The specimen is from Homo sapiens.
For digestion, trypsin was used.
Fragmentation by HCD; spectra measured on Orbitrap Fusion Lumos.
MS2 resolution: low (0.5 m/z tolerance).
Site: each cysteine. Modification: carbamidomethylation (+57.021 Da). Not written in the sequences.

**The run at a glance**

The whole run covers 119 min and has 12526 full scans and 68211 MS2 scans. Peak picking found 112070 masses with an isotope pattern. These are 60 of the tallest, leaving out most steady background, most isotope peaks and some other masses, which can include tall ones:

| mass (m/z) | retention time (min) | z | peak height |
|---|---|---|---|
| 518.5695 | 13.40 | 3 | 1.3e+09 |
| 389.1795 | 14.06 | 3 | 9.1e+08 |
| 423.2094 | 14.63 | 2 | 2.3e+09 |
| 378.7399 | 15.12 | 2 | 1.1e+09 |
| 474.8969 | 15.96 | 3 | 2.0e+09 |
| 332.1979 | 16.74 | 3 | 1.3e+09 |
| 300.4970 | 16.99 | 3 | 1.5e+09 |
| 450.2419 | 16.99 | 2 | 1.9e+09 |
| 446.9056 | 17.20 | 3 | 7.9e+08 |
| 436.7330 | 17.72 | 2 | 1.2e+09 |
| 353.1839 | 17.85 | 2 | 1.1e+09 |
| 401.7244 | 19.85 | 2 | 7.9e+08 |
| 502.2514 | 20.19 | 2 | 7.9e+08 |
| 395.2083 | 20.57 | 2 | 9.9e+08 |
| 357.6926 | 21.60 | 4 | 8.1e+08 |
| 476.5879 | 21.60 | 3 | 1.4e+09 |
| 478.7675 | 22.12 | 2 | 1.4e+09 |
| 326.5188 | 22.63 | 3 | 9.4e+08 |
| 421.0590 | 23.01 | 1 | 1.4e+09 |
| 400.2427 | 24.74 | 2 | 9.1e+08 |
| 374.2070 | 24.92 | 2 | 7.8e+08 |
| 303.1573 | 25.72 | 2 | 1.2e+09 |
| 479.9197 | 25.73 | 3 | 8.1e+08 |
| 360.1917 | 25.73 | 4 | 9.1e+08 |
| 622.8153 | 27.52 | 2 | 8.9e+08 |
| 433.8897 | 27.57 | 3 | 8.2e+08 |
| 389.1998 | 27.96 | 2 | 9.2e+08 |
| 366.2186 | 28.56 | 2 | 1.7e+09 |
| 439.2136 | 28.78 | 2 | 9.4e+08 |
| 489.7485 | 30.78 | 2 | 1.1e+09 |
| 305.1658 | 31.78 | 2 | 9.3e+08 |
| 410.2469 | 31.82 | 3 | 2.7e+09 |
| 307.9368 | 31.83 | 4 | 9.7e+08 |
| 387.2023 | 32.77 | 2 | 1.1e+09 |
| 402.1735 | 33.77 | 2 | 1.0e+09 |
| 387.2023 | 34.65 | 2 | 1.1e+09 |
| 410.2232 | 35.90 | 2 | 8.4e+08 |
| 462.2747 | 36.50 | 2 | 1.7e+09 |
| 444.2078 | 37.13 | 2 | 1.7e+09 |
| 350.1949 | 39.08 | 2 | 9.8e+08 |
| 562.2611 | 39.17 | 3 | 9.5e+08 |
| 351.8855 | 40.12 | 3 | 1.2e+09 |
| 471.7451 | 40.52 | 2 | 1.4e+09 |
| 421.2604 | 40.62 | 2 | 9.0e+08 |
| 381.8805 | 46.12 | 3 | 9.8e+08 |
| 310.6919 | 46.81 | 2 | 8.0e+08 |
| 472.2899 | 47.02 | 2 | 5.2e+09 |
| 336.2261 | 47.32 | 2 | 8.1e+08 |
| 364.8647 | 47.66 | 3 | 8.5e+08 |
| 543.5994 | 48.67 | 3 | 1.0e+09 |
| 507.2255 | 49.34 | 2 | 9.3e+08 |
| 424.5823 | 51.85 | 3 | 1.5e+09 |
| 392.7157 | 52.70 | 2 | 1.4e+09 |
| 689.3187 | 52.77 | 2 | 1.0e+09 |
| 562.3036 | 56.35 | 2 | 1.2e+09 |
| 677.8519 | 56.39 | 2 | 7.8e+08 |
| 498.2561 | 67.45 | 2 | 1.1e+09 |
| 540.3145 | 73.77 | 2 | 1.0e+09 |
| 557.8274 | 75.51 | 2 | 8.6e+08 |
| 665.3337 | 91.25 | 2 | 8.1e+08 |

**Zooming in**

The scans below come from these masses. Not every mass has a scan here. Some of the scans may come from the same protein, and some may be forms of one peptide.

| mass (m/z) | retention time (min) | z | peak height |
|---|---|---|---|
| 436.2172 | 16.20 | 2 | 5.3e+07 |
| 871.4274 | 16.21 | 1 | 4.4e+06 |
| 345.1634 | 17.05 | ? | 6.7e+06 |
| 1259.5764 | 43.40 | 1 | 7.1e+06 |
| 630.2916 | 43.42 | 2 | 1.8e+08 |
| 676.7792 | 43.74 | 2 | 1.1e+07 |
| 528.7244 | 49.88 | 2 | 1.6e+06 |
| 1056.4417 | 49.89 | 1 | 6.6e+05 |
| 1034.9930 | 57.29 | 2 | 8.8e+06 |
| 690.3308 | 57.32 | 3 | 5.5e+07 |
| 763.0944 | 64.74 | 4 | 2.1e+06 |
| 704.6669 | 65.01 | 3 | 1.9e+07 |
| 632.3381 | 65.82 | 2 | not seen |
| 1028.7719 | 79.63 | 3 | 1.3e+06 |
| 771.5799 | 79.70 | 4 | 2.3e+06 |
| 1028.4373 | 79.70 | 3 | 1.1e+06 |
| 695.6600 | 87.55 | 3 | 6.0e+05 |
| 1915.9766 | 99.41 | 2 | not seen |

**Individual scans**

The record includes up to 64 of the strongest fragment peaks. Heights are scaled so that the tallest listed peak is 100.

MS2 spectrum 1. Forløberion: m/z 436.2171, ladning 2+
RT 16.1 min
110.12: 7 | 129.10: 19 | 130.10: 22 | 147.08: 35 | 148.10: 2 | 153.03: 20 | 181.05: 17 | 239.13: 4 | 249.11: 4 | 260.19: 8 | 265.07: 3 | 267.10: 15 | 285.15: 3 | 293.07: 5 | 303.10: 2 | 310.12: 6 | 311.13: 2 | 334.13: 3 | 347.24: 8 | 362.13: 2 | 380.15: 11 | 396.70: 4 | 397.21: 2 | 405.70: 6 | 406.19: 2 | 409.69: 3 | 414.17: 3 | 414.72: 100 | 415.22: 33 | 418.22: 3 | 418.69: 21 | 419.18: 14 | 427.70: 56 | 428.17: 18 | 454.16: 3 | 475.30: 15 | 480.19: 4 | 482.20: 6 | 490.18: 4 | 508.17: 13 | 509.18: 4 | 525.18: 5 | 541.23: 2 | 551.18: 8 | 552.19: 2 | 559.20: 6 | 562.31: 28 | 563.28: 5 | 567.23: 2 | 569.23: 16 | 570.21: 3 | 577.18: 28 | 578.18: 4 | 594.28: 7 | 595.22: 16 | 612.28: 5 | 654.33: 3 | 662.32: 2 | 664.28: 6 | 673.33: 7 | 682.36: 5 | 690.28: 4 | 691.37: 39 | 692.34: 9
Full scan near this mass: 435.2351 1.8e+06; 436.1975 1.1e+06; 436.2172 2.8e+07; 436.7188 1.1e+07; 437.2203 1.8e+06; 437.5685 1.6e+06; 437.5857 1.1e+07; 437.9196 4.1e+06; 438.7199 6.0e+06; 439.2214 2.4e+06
Candidate: (carb)-HESGASIK (highly likely)
Peak assignments: 147.08 y(1), 260.19 y(2), 347.24 y(3), 418.22 y(4), 475.30 y(5), 562.31 y(6), 691.37 y(7), 181.05 b(1), 310.12 b(2), 397.21 b(3), 454.16 b(4), 525.18 b(5), 612.28 b(6), 129.10 y(1)-H2O, 130.10 y(1)-NH3, 673.33 y(7)-H2O, 380.15 b(3)-NH3, 594.28 b(6)-H2O, 153.03 a(1), 427.70 precursor-H2O++, 428.17 precursor-NH3++, 110.12 imm(H), 563.28 y(6) 13C, 692.34 y(7) 13C

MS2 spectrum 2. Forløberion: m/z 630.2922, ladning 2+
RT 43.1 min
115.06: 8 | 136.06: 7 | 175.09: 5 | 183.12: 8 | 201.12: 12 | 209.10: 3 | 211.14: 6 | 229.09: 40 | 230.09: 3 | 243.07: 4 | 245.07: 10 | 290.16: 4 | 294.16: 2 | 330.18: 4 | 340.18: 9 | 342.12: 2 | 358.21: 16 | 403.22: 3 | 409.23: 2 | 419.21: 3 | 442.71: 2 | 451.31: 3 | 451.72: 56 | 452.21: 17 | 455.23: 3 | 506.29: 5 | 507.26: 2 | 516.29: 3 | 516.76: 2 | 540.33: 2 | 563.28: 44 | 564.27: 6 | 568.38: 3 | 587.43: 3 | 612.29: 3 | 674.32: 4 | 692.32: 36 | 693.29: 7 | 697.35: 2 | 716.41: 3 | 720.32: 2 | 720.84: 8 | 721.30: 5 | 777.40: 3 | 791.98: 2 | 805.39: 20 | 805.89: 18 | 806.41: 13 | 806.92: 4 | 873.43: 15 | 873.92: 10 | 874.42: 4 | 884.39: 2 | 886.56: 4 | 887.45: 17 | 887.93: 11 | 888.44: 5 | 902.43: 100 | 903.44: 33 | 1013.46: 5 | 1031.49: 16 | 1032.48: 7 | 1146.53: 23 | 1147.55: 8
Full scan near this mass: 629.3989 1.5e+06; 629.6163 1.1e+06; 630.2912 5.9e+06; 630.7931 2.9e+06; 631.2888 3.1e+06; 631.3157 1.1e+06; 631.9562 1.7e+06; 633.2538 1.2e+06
Candidate: IDEPLEGSEDR (almost certain)
Peak assignments: 175.09 y(1), 290.16 y(2), 419.21 y(3), 506.29 y(4), 563.28 y(5), 692.32 y(6), 805.39 y(7), 403.22 y(7)++, 902.43 y(8), 451.72 y(8)++, 1031.49 y(9), 516.29 y(9)++, 1146.53 y(10), 229.09 b(2), 358.21 b(3), 455.23 b(4), 568.38 b(5), 697.35 b(6), 674.32 y(6)-H2O, 884.39 y(8)-H2O, 1013.46 y(9)-H2O, 211.14 b(2)-H2O, 340.18 b(3)-H2O, 201.12 a(2), 330.18 a(3), 540.33 a(5), 507.26 y(4) 13C, 564.27 y(5) 13C, 693.29 y(6) 13C, 903.44 y(8) 13C, 1032.48 y(9) 13C, 1147.55 y(10) 13C

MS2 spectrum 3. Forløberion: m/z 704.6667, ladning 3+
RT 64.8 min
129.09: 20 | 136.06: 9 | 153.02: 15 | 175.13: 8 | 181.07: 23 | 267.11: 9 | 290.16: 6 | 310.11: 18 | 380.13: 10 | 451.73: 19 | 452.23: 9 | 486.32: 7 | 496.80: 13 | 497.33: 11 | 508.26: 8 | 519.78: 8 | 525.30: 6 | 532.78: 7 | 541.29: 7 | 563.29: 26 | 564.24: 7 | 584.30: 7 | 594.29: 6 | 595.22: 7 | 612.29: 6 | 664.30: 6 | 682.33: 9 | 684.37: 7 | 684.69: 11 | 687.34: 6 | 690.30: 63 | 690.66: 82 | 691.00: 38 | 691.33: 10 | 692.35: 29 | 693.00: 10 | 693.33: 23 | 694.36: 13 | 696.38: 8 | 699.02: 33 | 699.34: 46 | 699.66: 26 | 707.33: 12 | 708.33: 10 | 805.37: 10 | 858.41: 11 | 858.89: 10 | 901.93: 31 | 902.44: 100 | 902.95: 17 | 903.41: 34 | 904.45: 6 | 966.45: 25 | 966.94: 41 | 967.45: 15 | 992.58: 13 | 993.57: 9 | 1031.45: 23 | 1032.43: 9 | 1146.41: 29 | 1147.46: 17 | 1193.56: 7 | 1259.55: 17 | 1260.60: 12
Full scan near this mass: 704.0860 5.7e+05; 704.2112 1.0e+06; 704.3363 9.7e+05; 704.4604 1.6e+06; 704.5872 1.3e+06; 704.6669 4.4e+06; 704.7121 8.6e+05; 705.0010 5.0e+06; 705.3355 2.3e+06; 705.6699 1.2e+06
Compared with scan 1, the neutral mass is about 1240.56 Da heavier. Recurring here: that scan's b(1), b(2), b(5) and b(6).
Candidate: (carb)-HESGASIKIDEPLEGSEDR (more likely than not)
Peak assignments: 175.13 y(1), 290.16 y(2), 563.29 y(5), 692.35 y(6), 805.37 y(7), 902.44 y(8), 451.73 y(8)++, 1031.45 y(9), 1146.41 y(10), 1259.55 y(11), 858.41 y(16)++, 901.93 y(17)++, 966.94 y(18)++, 181.07 b(1), 310.11 b(2), 525.30 b(5), 612.29 b(6), 541.29 b(10)++, 594.29 b(6)-H2O, 595.22 b(6)-NH3, 707.33 b(7)-H2O, 1193.56 b(11)-NH3, 153.02 a(1), 584.30 a(6), 699.02 precursor-H2O+++, 564.24 y(5) 13C, 1032.43 y(9) 13C, 1147.46 y(10) 13C, 1260.60 y(11) 13C

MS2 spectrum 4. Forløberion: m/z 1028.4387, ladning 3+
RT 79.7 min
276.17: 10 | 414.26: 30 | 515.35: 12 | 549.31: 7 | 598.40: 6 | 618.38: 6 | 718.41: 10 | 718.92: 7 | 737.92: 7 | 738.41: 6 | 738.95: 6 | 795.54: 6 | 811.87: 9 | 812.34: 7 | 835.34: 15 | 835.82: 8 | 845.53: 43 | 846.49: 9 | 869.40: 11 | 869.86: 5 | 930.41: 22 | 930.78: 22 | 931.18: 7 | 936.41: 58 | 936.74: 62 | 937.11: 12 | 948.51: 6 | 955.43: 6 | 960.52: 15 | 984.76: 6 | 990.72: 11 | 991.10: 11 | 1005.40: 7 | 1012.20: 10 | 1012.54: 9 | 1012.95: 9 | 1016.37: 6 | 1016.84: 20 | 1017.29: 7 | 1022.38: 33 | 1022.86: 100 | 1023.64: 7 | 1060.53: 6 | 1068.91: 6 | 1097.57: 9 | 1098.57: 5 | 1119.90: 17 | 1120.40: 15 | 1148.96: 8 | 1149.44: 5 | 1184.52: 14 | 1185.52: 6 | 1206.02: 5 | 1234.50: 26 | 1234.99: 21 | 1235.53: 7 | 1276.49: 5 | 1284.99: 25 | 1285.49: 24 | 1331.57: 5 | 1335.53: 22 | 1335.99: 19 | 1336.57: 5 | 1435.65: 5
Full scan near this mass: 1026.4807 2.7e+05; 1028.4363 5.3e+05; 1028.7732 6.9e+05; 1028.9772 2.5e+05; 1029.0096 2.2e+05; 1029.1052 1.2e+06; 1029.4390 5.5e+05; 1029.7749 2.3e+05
Candidate: LYHTTGNCINGDDCMFSHDPLTEETR (almost certain)
Peak assignments: 276.17 y(2), 845.53 y(7), 960.52 y(8), 1097.57 y(9), 549.31 y(9)++, 1184.52 y(10), 869.40 y(14)++, 955.43 y(16)++, 1012.54 y(17)++, 1068.91 y(18)++, 1148.96 y(19)++, 1206.02 y(20)++, 1234.50 y(21)++, 1284.99 y(22)++, 1335.53 y(23)++, 936.41 y(24)+++, 991.10 y(25)+++, 414.26 b(3), 515.35 b(4), 1060.53 b(9), 1119.90 b(19)++, 598.40 b(5)-H2O, 930.41 b(8)-NH3, 1022.86 precursor-H2O+++, 846.49 y(7) 13C, 1098.57 y(9) 13C, 1185.52 y(10) 13C

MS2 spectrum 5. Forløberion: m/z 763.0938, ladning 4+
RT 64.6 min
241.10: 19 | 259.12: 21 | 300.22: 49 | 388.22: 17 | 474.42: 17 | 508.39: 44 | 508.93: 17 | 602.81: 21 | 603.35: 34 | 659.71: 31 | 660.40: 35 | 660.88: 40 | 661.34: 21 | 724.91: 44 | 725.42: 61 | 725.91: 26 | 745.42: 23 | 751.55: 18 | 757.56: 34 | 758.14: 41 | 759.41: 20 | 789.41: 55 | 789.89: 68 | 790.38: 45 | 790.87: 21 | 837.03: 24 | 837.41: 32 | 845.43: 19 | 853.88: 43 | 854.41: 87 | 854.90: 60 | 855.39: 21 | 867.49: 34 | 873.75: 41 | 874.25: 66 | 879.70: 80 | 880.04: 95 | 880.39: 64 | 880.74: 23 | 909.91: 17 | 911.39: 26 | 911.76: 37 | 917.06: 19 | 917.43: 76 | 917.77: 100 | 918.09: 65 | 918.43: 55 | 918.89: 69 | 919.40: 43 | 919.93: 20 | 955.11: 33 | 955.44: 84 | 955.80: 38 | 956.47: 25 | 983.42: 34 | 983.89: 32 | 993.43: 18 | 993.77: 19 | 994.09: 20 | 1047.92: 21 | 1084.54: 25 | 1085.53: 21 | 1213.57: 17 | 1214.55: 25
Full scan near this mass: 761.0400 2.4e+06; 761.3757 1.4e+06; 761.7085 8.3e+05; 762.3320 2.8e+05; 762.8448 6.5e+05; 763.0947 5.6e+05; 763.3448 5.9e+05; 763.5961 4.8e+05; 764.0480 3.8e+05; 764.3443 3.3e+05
Candidate: ADLLQREEEEEEEEDQEGDRETTIR via the M+1 peak (more likely than not) / ADLLQREEEEEEEEDQ(deam)EGDRETTIR (less likely)
Peak assignments under the best match: 388.22 y(6)++, 474.42 y(8)++, 602.81 y(10)++, 724.91 y(12)++, 789.41 y(13)++, 1047.92 y(17)++, 837.03 y(20)+++, 879.70 y(21)+++, 917.43 y(22)+++, 955.11 y(23)+++, 993.43 y(24)+++, 300.22 b(3), 955.44 b(8), 1084.54 b(9), 1213.57 b(10), 853.88 y(14)++ or b(21)+++, 1085.53 b(9) 13C

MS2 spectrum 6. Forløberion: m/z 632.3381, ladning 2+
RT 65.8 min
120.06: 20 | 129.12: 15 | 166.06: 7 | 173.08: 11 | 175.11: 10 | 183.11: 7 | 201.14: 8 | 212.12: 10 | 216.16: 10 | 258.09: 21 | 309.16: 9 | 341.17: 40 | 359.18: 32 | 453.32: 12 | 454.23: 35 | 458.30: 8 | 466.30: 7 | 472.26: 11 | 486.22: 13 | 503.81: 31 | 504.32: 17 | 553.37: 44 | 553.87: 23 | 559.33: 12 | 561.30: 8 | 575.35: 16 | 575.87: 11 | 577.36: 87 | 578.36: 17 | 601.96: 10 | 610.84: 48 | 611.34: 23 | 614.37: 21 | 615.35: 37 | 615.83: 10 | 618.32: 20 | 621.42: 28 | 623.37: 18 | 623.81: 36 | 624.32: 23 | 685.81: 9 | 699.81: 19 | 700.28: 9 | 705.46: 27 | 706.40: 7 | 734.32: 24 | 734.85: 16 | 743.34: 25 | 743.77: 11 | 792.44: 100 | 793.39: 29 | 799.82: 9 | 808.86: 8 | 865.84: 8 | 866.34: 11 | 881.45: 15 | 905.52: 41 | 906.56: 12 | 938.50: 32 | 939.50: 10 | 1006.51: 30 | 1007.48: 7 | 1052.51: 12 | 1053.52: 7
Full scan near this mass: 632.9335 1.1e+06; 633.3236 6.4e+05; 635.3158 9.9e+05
Candidate: (carb)-DVTLSKPSFAR (more likely than not)
Peak assignments: 175.11 y(1), 577.36 y(5), 705.46 y(6), 792.44 y(7), 905.52 y(8), 453.32 y(8)++, 1006.51 y(9), 503.81 y(9)++, 553.37 y(10)++, 258.09 b(2), 359.18 b(3), 472.26 b(4), 341.17 b(3)-H2O, 454.23 b(4)-H2O, 559.33 b(5) or y(5)-H2O, 623.81 precursor-H2O++, 120.06 imm(F), 578.36 y(5) 13C, 706.40 y(6) 13C, 793.39 y(7) 13C, 906.56 y(8) 13C, 1007.48 y(9) 13C

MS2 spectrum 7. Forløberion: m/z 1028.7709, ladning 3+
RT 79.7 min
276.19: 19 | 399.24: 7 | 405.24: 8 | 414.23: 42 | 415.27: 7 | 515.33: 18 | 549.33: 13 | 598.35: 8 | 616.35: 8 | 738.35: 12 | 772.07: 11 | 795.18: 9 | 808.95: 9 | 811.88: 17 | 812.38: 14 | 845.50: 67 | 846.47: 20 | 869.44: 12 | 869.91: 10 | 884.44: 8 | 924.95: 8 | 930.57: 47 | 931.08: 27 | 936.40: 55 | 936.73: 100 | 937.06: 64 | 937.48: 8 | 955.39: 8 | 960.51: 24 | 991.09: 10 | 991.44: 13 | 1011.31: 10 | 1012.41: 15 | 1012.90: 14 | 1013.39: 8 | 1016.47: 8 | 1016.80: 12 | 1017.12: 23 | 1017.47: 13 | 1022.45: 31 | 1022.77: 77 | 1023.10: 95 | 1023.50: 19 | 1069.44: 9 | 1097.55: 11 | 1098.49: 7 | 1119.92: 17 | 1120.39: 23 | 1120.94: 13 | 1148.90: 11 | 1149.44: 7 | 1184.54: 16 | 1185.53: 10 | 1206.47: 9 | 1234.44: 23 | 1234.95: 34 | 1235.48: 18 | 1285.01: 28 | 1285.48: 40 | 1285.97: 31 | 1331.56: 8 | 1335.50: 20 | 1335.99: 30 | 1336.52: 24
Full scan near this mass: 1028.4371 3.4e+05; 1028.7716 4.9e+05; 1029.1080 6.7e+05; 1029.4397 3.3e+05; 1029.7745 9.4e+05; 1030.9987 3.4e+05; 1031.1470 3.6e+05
Candidate: LYHTTGNCINGDDCMFSHDPLTEETR via the M+1 peak (highly likely) / LYHTTGNCIN(deam)GDDCMFSHDPLTEETR (less likely)
Peak assignments under the best match: 276.19 y(2), 405.24 y(3), 845.50 y(7), 960.51 y(8), 1097.55 y(9), 549.33 y(9)++, 1184.54 y(10), 869.44 y(14)++, 955.39 y(16)++, 1012.41 y(17)++, 1069.44 y(18)++, 1148.90 y(19)++, 1206.47 y(20)++, 1234.95 y(21)++, 1285.48 y(22)++, 1335.99 y(23)++, 936.40 y(24)+++, 991.09 y(25)+++, 414.23 b(3), 515.33 b(4), 616.35 b(5), 1120.39 b(19)++, 598.35 b(5)-H2O, 1022.77 precursor-H2O+++, 415.27 b(3) 13C, 846.47 y(7) 13C, 1098.49 y(9) 13C, 1185.53 y(10) 13C

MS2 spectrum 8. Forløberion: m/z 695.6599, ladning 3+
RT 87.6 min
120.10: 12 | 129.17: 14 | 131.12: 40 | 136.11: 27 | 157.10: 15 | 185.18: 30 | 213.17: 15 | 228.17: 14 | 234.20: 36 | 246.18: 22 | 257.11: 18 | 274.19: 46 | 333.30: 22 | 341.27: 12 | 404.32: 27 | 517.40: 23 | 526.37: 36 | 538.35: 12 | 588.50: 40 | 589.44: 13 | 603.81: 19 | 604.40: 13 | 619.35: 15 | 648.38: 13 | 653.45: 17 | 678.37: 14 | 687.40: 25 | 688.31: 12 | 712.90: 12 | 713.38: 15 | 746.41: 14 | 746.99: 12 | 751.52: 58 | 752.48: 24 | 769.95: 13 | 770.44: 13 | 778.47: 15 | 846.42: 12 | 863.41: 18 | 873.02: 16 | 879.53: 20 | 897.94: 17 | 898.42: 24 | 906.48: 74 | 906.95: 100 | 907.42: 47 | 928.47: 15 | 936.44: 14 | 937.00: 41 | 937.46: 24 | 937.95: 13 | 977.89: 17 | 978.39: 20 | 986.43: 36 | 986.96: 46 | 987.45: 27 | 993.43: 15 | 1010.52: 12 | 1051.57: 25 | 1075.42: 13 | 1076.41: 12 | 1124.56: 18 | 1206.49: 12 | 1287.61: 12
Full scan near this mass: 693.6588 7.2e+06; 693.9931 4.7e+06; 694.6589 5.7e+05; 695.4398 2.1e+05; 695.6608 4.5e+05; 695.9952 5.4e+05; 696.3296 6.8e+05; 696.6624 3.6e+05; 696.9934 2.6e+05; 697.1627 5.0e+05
Candidate: LCSWNHYNMQYALAVSK (almost certain)
Peak assignments: 234.20 y(2), 333.30 y(3), 404.32 y(4), 517.40 y(5), 588.50 y(6), 751.52 y(7), 879.53 y(8), 1010.52 y(9), 1124.56 y(10), 1287.61 y(11), 712.90 y(12)++, 769.95 y(13)++, 863.41 y(14)++, 906.48 y(15)++, 986.43 y(16)++, 274.19 b(2), 1075.42 b(8), 538.35 b(8)++, 1206.49 b(9), 603.81 b(9)++, 129.17 y(1)-H2O, 246.18 a(2), 136.11 imm(Y), 589.44 y(6) 13C, 752.48 y(7) 13C

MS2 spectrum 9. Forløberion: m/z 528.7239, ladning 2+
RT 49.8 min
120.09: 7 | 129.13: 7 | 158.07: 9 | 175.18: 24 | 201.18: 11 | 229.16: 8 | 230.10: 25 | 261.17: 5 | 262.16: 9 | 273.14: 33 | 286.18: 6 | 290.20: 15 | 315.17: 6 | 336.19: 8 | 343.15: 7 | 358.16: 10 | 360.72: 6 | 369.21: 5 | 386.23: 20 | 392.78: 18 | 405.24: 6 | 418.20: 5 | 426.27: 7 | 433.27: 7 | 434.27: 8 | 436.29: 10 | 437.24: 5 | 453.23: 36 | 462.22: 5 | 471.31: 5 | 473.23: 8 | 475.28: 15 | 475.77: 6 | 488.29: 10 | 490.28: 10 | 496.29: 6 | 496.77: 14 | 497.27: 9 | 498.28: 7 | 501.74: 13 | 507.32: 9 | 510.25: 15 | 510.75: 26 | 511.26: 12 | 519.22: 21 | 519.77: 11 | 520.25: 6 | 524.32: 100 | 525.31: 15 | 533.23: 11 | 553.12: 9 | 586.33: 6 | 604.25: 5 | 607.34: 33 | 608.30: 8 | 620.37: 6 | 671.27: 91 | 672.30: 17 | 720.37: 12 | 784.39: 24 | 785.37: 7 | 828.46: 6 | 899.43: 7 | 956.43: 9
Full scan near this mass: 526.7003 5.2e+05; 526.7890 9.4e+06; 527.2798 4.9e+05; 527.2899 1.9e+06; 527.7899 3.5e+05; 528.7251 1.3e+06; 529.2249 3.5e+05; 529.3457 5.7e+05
Candidate: (carb)-GGDLM(ox)AYDR (highly likely)
Peak assignments: 175.18 y(1), 290.20 y(2), 453.23 y(3), 524.32 y(4), 671.27 y(5), 336.19 y(5)++, 784.39 y(6), 392.78 y(6)++, 899.43 y(7), 956.43 y(8), 158.07 b(2), 273.14 b(3), 386.23 b(4), 533.23 b(5), 604.25 b(6), 436.29 y(3)-NH3, 507.32 y(4)-NH3, 369.21 b(4)-NH3, 586.33 b(6)-H2O, 519.77 precursor-H2O++, 525.31 y(4) 13C, 672.30 y(5) 13C, 785.37 y(6) 13C

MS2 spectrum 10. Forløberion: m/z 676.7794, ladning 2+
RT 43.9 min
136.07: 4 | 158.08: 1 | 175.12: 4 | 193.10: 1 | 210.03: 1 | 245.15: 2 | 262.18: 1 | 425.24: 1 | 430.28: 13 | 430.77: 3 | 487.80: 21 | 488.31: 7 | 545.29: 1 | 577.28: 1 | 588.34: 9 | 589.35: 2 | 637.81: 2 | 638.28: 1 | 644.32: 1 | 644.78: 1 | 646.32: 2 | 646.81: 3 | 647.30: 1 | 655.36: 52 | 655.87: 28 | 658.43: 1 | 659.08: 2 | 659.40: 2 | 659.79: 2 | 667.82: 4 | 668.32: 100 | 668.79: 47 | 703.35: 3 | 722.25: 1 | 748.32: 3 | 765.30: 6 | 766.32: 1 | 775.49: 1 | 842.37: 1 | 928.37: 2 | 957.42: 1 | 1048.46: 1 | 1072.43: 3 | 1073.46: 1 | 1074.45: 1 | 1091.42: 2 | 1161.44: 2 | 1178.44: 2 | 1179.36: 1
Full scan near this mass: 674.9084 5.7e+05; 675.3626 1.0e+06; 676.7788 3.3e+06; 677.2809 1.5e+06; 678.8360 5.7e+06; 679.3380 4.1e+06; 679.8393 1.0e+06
Candidate: (carb)-GYDDRDYYSR (highly likely)
Peak assignments: 175.12 y(1), 262.18 y(2), 425.24 y(3), 588.34 y(4), 703.35 y(5), 430.28 y(6)++, 487.80 y(7)++, 765.30 b(6), 928.37 b(7), 1091.42 b(8), 1178.44 b(9), 245.15 y(2)-NH3, 1072.43 y(8)-NH3, 748.32 b(6)-NH3, 667.82 precursor-H2O++, 136.07 imm(Y), 589.35 y(4) 13C, 766.32 b(6) 13C, 1179.36 b(9) 13C

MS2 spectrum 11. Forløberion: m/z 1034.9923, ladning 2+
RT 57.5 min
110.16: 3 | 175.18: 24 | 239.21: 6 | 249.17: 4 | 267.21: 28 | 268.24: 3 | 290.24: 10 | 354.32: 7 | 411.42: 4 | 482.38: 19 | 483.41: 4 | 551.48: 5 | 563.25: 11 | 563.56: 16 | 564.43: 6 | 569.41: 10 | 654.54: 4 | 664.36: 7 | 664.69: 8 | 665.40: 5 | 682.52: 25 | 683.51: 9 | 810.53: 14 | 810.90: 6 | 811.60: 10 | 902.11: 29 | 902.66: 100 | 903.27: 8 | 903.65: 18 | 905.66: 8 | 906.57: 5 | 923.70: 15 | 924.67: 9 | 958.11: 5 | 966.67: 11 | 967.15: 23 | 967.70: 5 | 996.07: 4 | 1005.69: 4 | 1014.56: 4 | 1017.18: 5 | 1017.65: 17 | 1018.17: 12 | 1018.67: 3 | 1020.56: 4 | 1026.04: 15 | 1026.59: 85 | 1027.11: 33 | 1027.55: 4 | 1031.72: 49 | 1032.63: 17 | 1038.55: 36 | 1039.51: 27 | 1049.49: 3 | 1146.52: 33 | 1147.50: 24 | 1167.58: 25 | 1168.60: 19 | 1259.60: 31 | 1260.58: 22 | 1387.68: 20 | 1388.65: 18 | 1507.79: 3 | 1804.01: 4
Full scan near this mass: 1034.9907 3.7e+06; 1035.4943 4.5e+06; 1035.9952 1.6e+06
Relative to scan 2, the neutral mass is about 809.40 Da heavier. Shared peaks include that scan's y(1), y(2), y(5), y(9) and y(10). Shifted by that mass: that scan's b(2) to 1038.55 (b(10) here), b(3) to 1167.58 (b(11) here).
Candidate: HESGASIKIDEPLEGSEDR (almost certain)
Peak assignments: 175.18 y(1), 290.24 y(2), 563.25 y(5), 1031.72 y(9), 1146.52 y(10), 1259.60 y(11), 1387.68 y(12), 902.11 y(17)++, 966.67 y(18)++, 267.21 b(2), 354.32 b(3), 411.42 b(4), 482.38 b(5), 569.41 b(6), 682.52 b(7), 810.53 b(8), 923.70 b(9), 1038.55 b(10), 1167.58 b(11), 1014.56 y(9)-NH3, 249.17 b(2)-H2O, 664.36 b(7)-H2O, 905.66 b(9)-H2O, 1020.56 b(10)-H2O, 239.21 a(2), 1026.04 precursor-H2O++, 483.41 b(5) 13C, 683.51 b(7) 13C, 924.67 b(9) 13C, 1032.63 y(9) 13C, 1039.51 b(10) 13C, 1147.50 y(10) 13C, 1168.60 b(11) 13C, 1260.58 y(11) 13C, 1388.65 y(12) 13C

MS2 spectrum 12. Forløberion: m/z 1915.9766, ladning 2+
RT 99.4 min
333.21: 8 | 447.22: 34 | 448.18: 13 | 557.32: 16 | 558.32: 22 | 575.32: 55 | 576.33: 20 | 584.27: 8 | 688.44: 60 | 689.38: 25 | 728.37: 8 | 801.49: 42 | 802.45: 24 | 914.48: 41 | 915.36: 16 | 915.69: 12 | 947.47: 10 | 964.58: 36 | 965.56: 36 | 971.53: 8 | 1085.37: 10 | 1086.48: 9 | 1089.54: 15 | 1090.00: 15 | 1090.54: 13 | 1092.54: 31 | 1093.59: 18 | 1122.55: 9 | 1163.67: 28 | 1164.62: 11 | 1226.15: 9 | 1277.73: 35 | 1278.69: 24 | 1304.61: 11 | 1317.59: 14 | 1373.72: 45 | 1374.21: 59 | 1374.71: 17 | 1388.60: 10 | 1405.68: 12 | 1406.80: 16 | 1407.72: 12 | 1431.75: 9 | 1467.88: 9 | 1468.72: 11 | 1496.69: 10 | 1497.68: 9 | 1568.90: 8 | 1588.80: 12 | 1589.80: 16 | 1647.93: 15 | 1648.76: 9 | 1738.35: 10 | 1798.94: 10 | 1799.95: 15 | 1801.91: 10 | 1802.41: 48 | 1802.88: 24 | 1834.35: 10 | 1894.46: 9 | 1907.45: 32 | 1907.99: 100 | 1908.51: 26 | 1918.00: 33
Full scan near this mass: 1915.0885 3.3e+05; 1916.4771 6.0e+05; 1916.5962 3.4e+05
Candidate: IDEPLEGSEDRIITITGTQDQIQNAQ(deam)YLLQNSVK (about even) / IDEPLEGSEDRIITITGTQDQIQN(deam)AQYLLQNSVK (less likely) / IDEPLEGSEDRIITITGTQDQIQNAQYLLQNSVK via the M+1 peak (less likely) / IDEPLEGSEDRIITITGTQDQ(deam)IQNAQYLLQNSVK (less likely)
Peak assignments under the best match: 333.21 y(3), 447.22 y(4), 575.32 y(5), 688.44 y(6), 801.49 y(7), 964.58 y(8), 1093.59 y(9), 1164.62 y(10), 1278.69 y(11), 1406.80 y(12), 1647.93 y(14), 1374.21 y(24)++, 1431.75 y(25)++, 1802.41 y(32)++, 1085.37 b(10), 1467.88 b(13), 1568.90 b(14), 1092.54 b(20)++, 557.32 y(5)-H2O, 558.32 y(5)-NH3, 947.47 y(8)-NH3, 1907.45 precursor-H2O++, 448.18 y(4) 13C, 576.33 y(5) 13C, 689.38 y(6) 13C, 802.45 y(7) 13C, 1407.72 y(12) 13C, 1468.72 b(13) 13C, 1648.76 y(14) 13C

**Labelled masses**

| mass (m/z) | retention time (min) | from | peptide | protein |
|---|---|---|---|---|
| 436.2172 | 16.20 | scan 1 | (carb)-HESGASIK | HNRNPK |
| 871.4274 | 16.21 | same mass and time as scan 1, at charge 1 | (carb)-HESGASIK | HNRNPK |
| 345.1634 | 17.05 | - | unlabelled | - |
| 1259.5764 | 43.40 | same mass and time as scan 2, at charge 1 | IDEPLEGSEDR | HNRNPK |
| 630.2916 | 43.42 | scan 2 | IDEPLEGSEDR | HNRNPK |
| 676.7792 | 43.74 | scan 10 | (carb)-GYDDRDYYSR | TRA2B |
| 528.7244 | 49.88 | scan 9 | (carb)-GGDLM(ox)AYDR | HNRNPK |
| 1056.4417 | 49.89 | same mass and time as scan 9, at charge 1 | (carb)-GGDLM(ox)AYDR | HNRNPK |
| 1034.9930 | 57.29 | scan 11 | HESGASIKIDEPLEGSEDR | HNRNPK |
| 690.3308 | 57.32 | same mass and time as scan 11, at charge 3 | HESGASIKIDEPLEGSEDR | HNRNPK |
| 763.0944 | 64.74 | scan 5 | ADLLQREEEEEEEEDQEGDRETTIR via the M+1 peak (modification uncertain) | PWP2 |
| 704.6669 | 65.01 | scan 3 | (carb)-HESGASIKIDEPLEGSEDR (uncertain) | HNRNPK, if the peptide is right |
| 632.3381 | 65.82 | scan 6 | (carb)-DVTLSKPSFAR (uncertain) | ZC3H4, if the peptide is right |
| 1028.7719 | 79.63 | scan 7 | LYHTTGNCINGDDCMFSHDPLTEETR via the M+1 peak | ZC3H4 |
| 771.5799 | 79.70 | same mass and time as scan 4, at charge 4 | LYHTTGNCINGDDCMFSHDPLTEETR | ZC3H4 |
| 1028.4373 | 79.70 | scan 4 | LYHTTGNCINGDDCMFSHDPLTEETR | ZC3H4 |
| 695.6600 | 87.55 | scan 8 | LCSWNHYNMQYALAVSK | PWP2 |
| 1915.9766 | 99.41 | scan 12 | IDEPLEGSEDRIITITGTQDQIQNAQ(deam)YLLQNSVK (only a guess) | HNRNPK, if the peptide is right |

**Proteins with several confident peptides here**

- Scans 1, 2, 9 and 11: 4 peptides of Heterogeneous nuclear ribonucleoprotein K (HNRNPK, P61978). These scans cover residues 317-325 and 415-433 of its 463 residues. Scans 3 and 12 may belong here too.
- Scans 5 and 8: 2 peptides of Periodic tryptophan protein 2 homolog (PWP2, Q15269). These scans cover residues 234-258 and 862-878 of its 919 residues.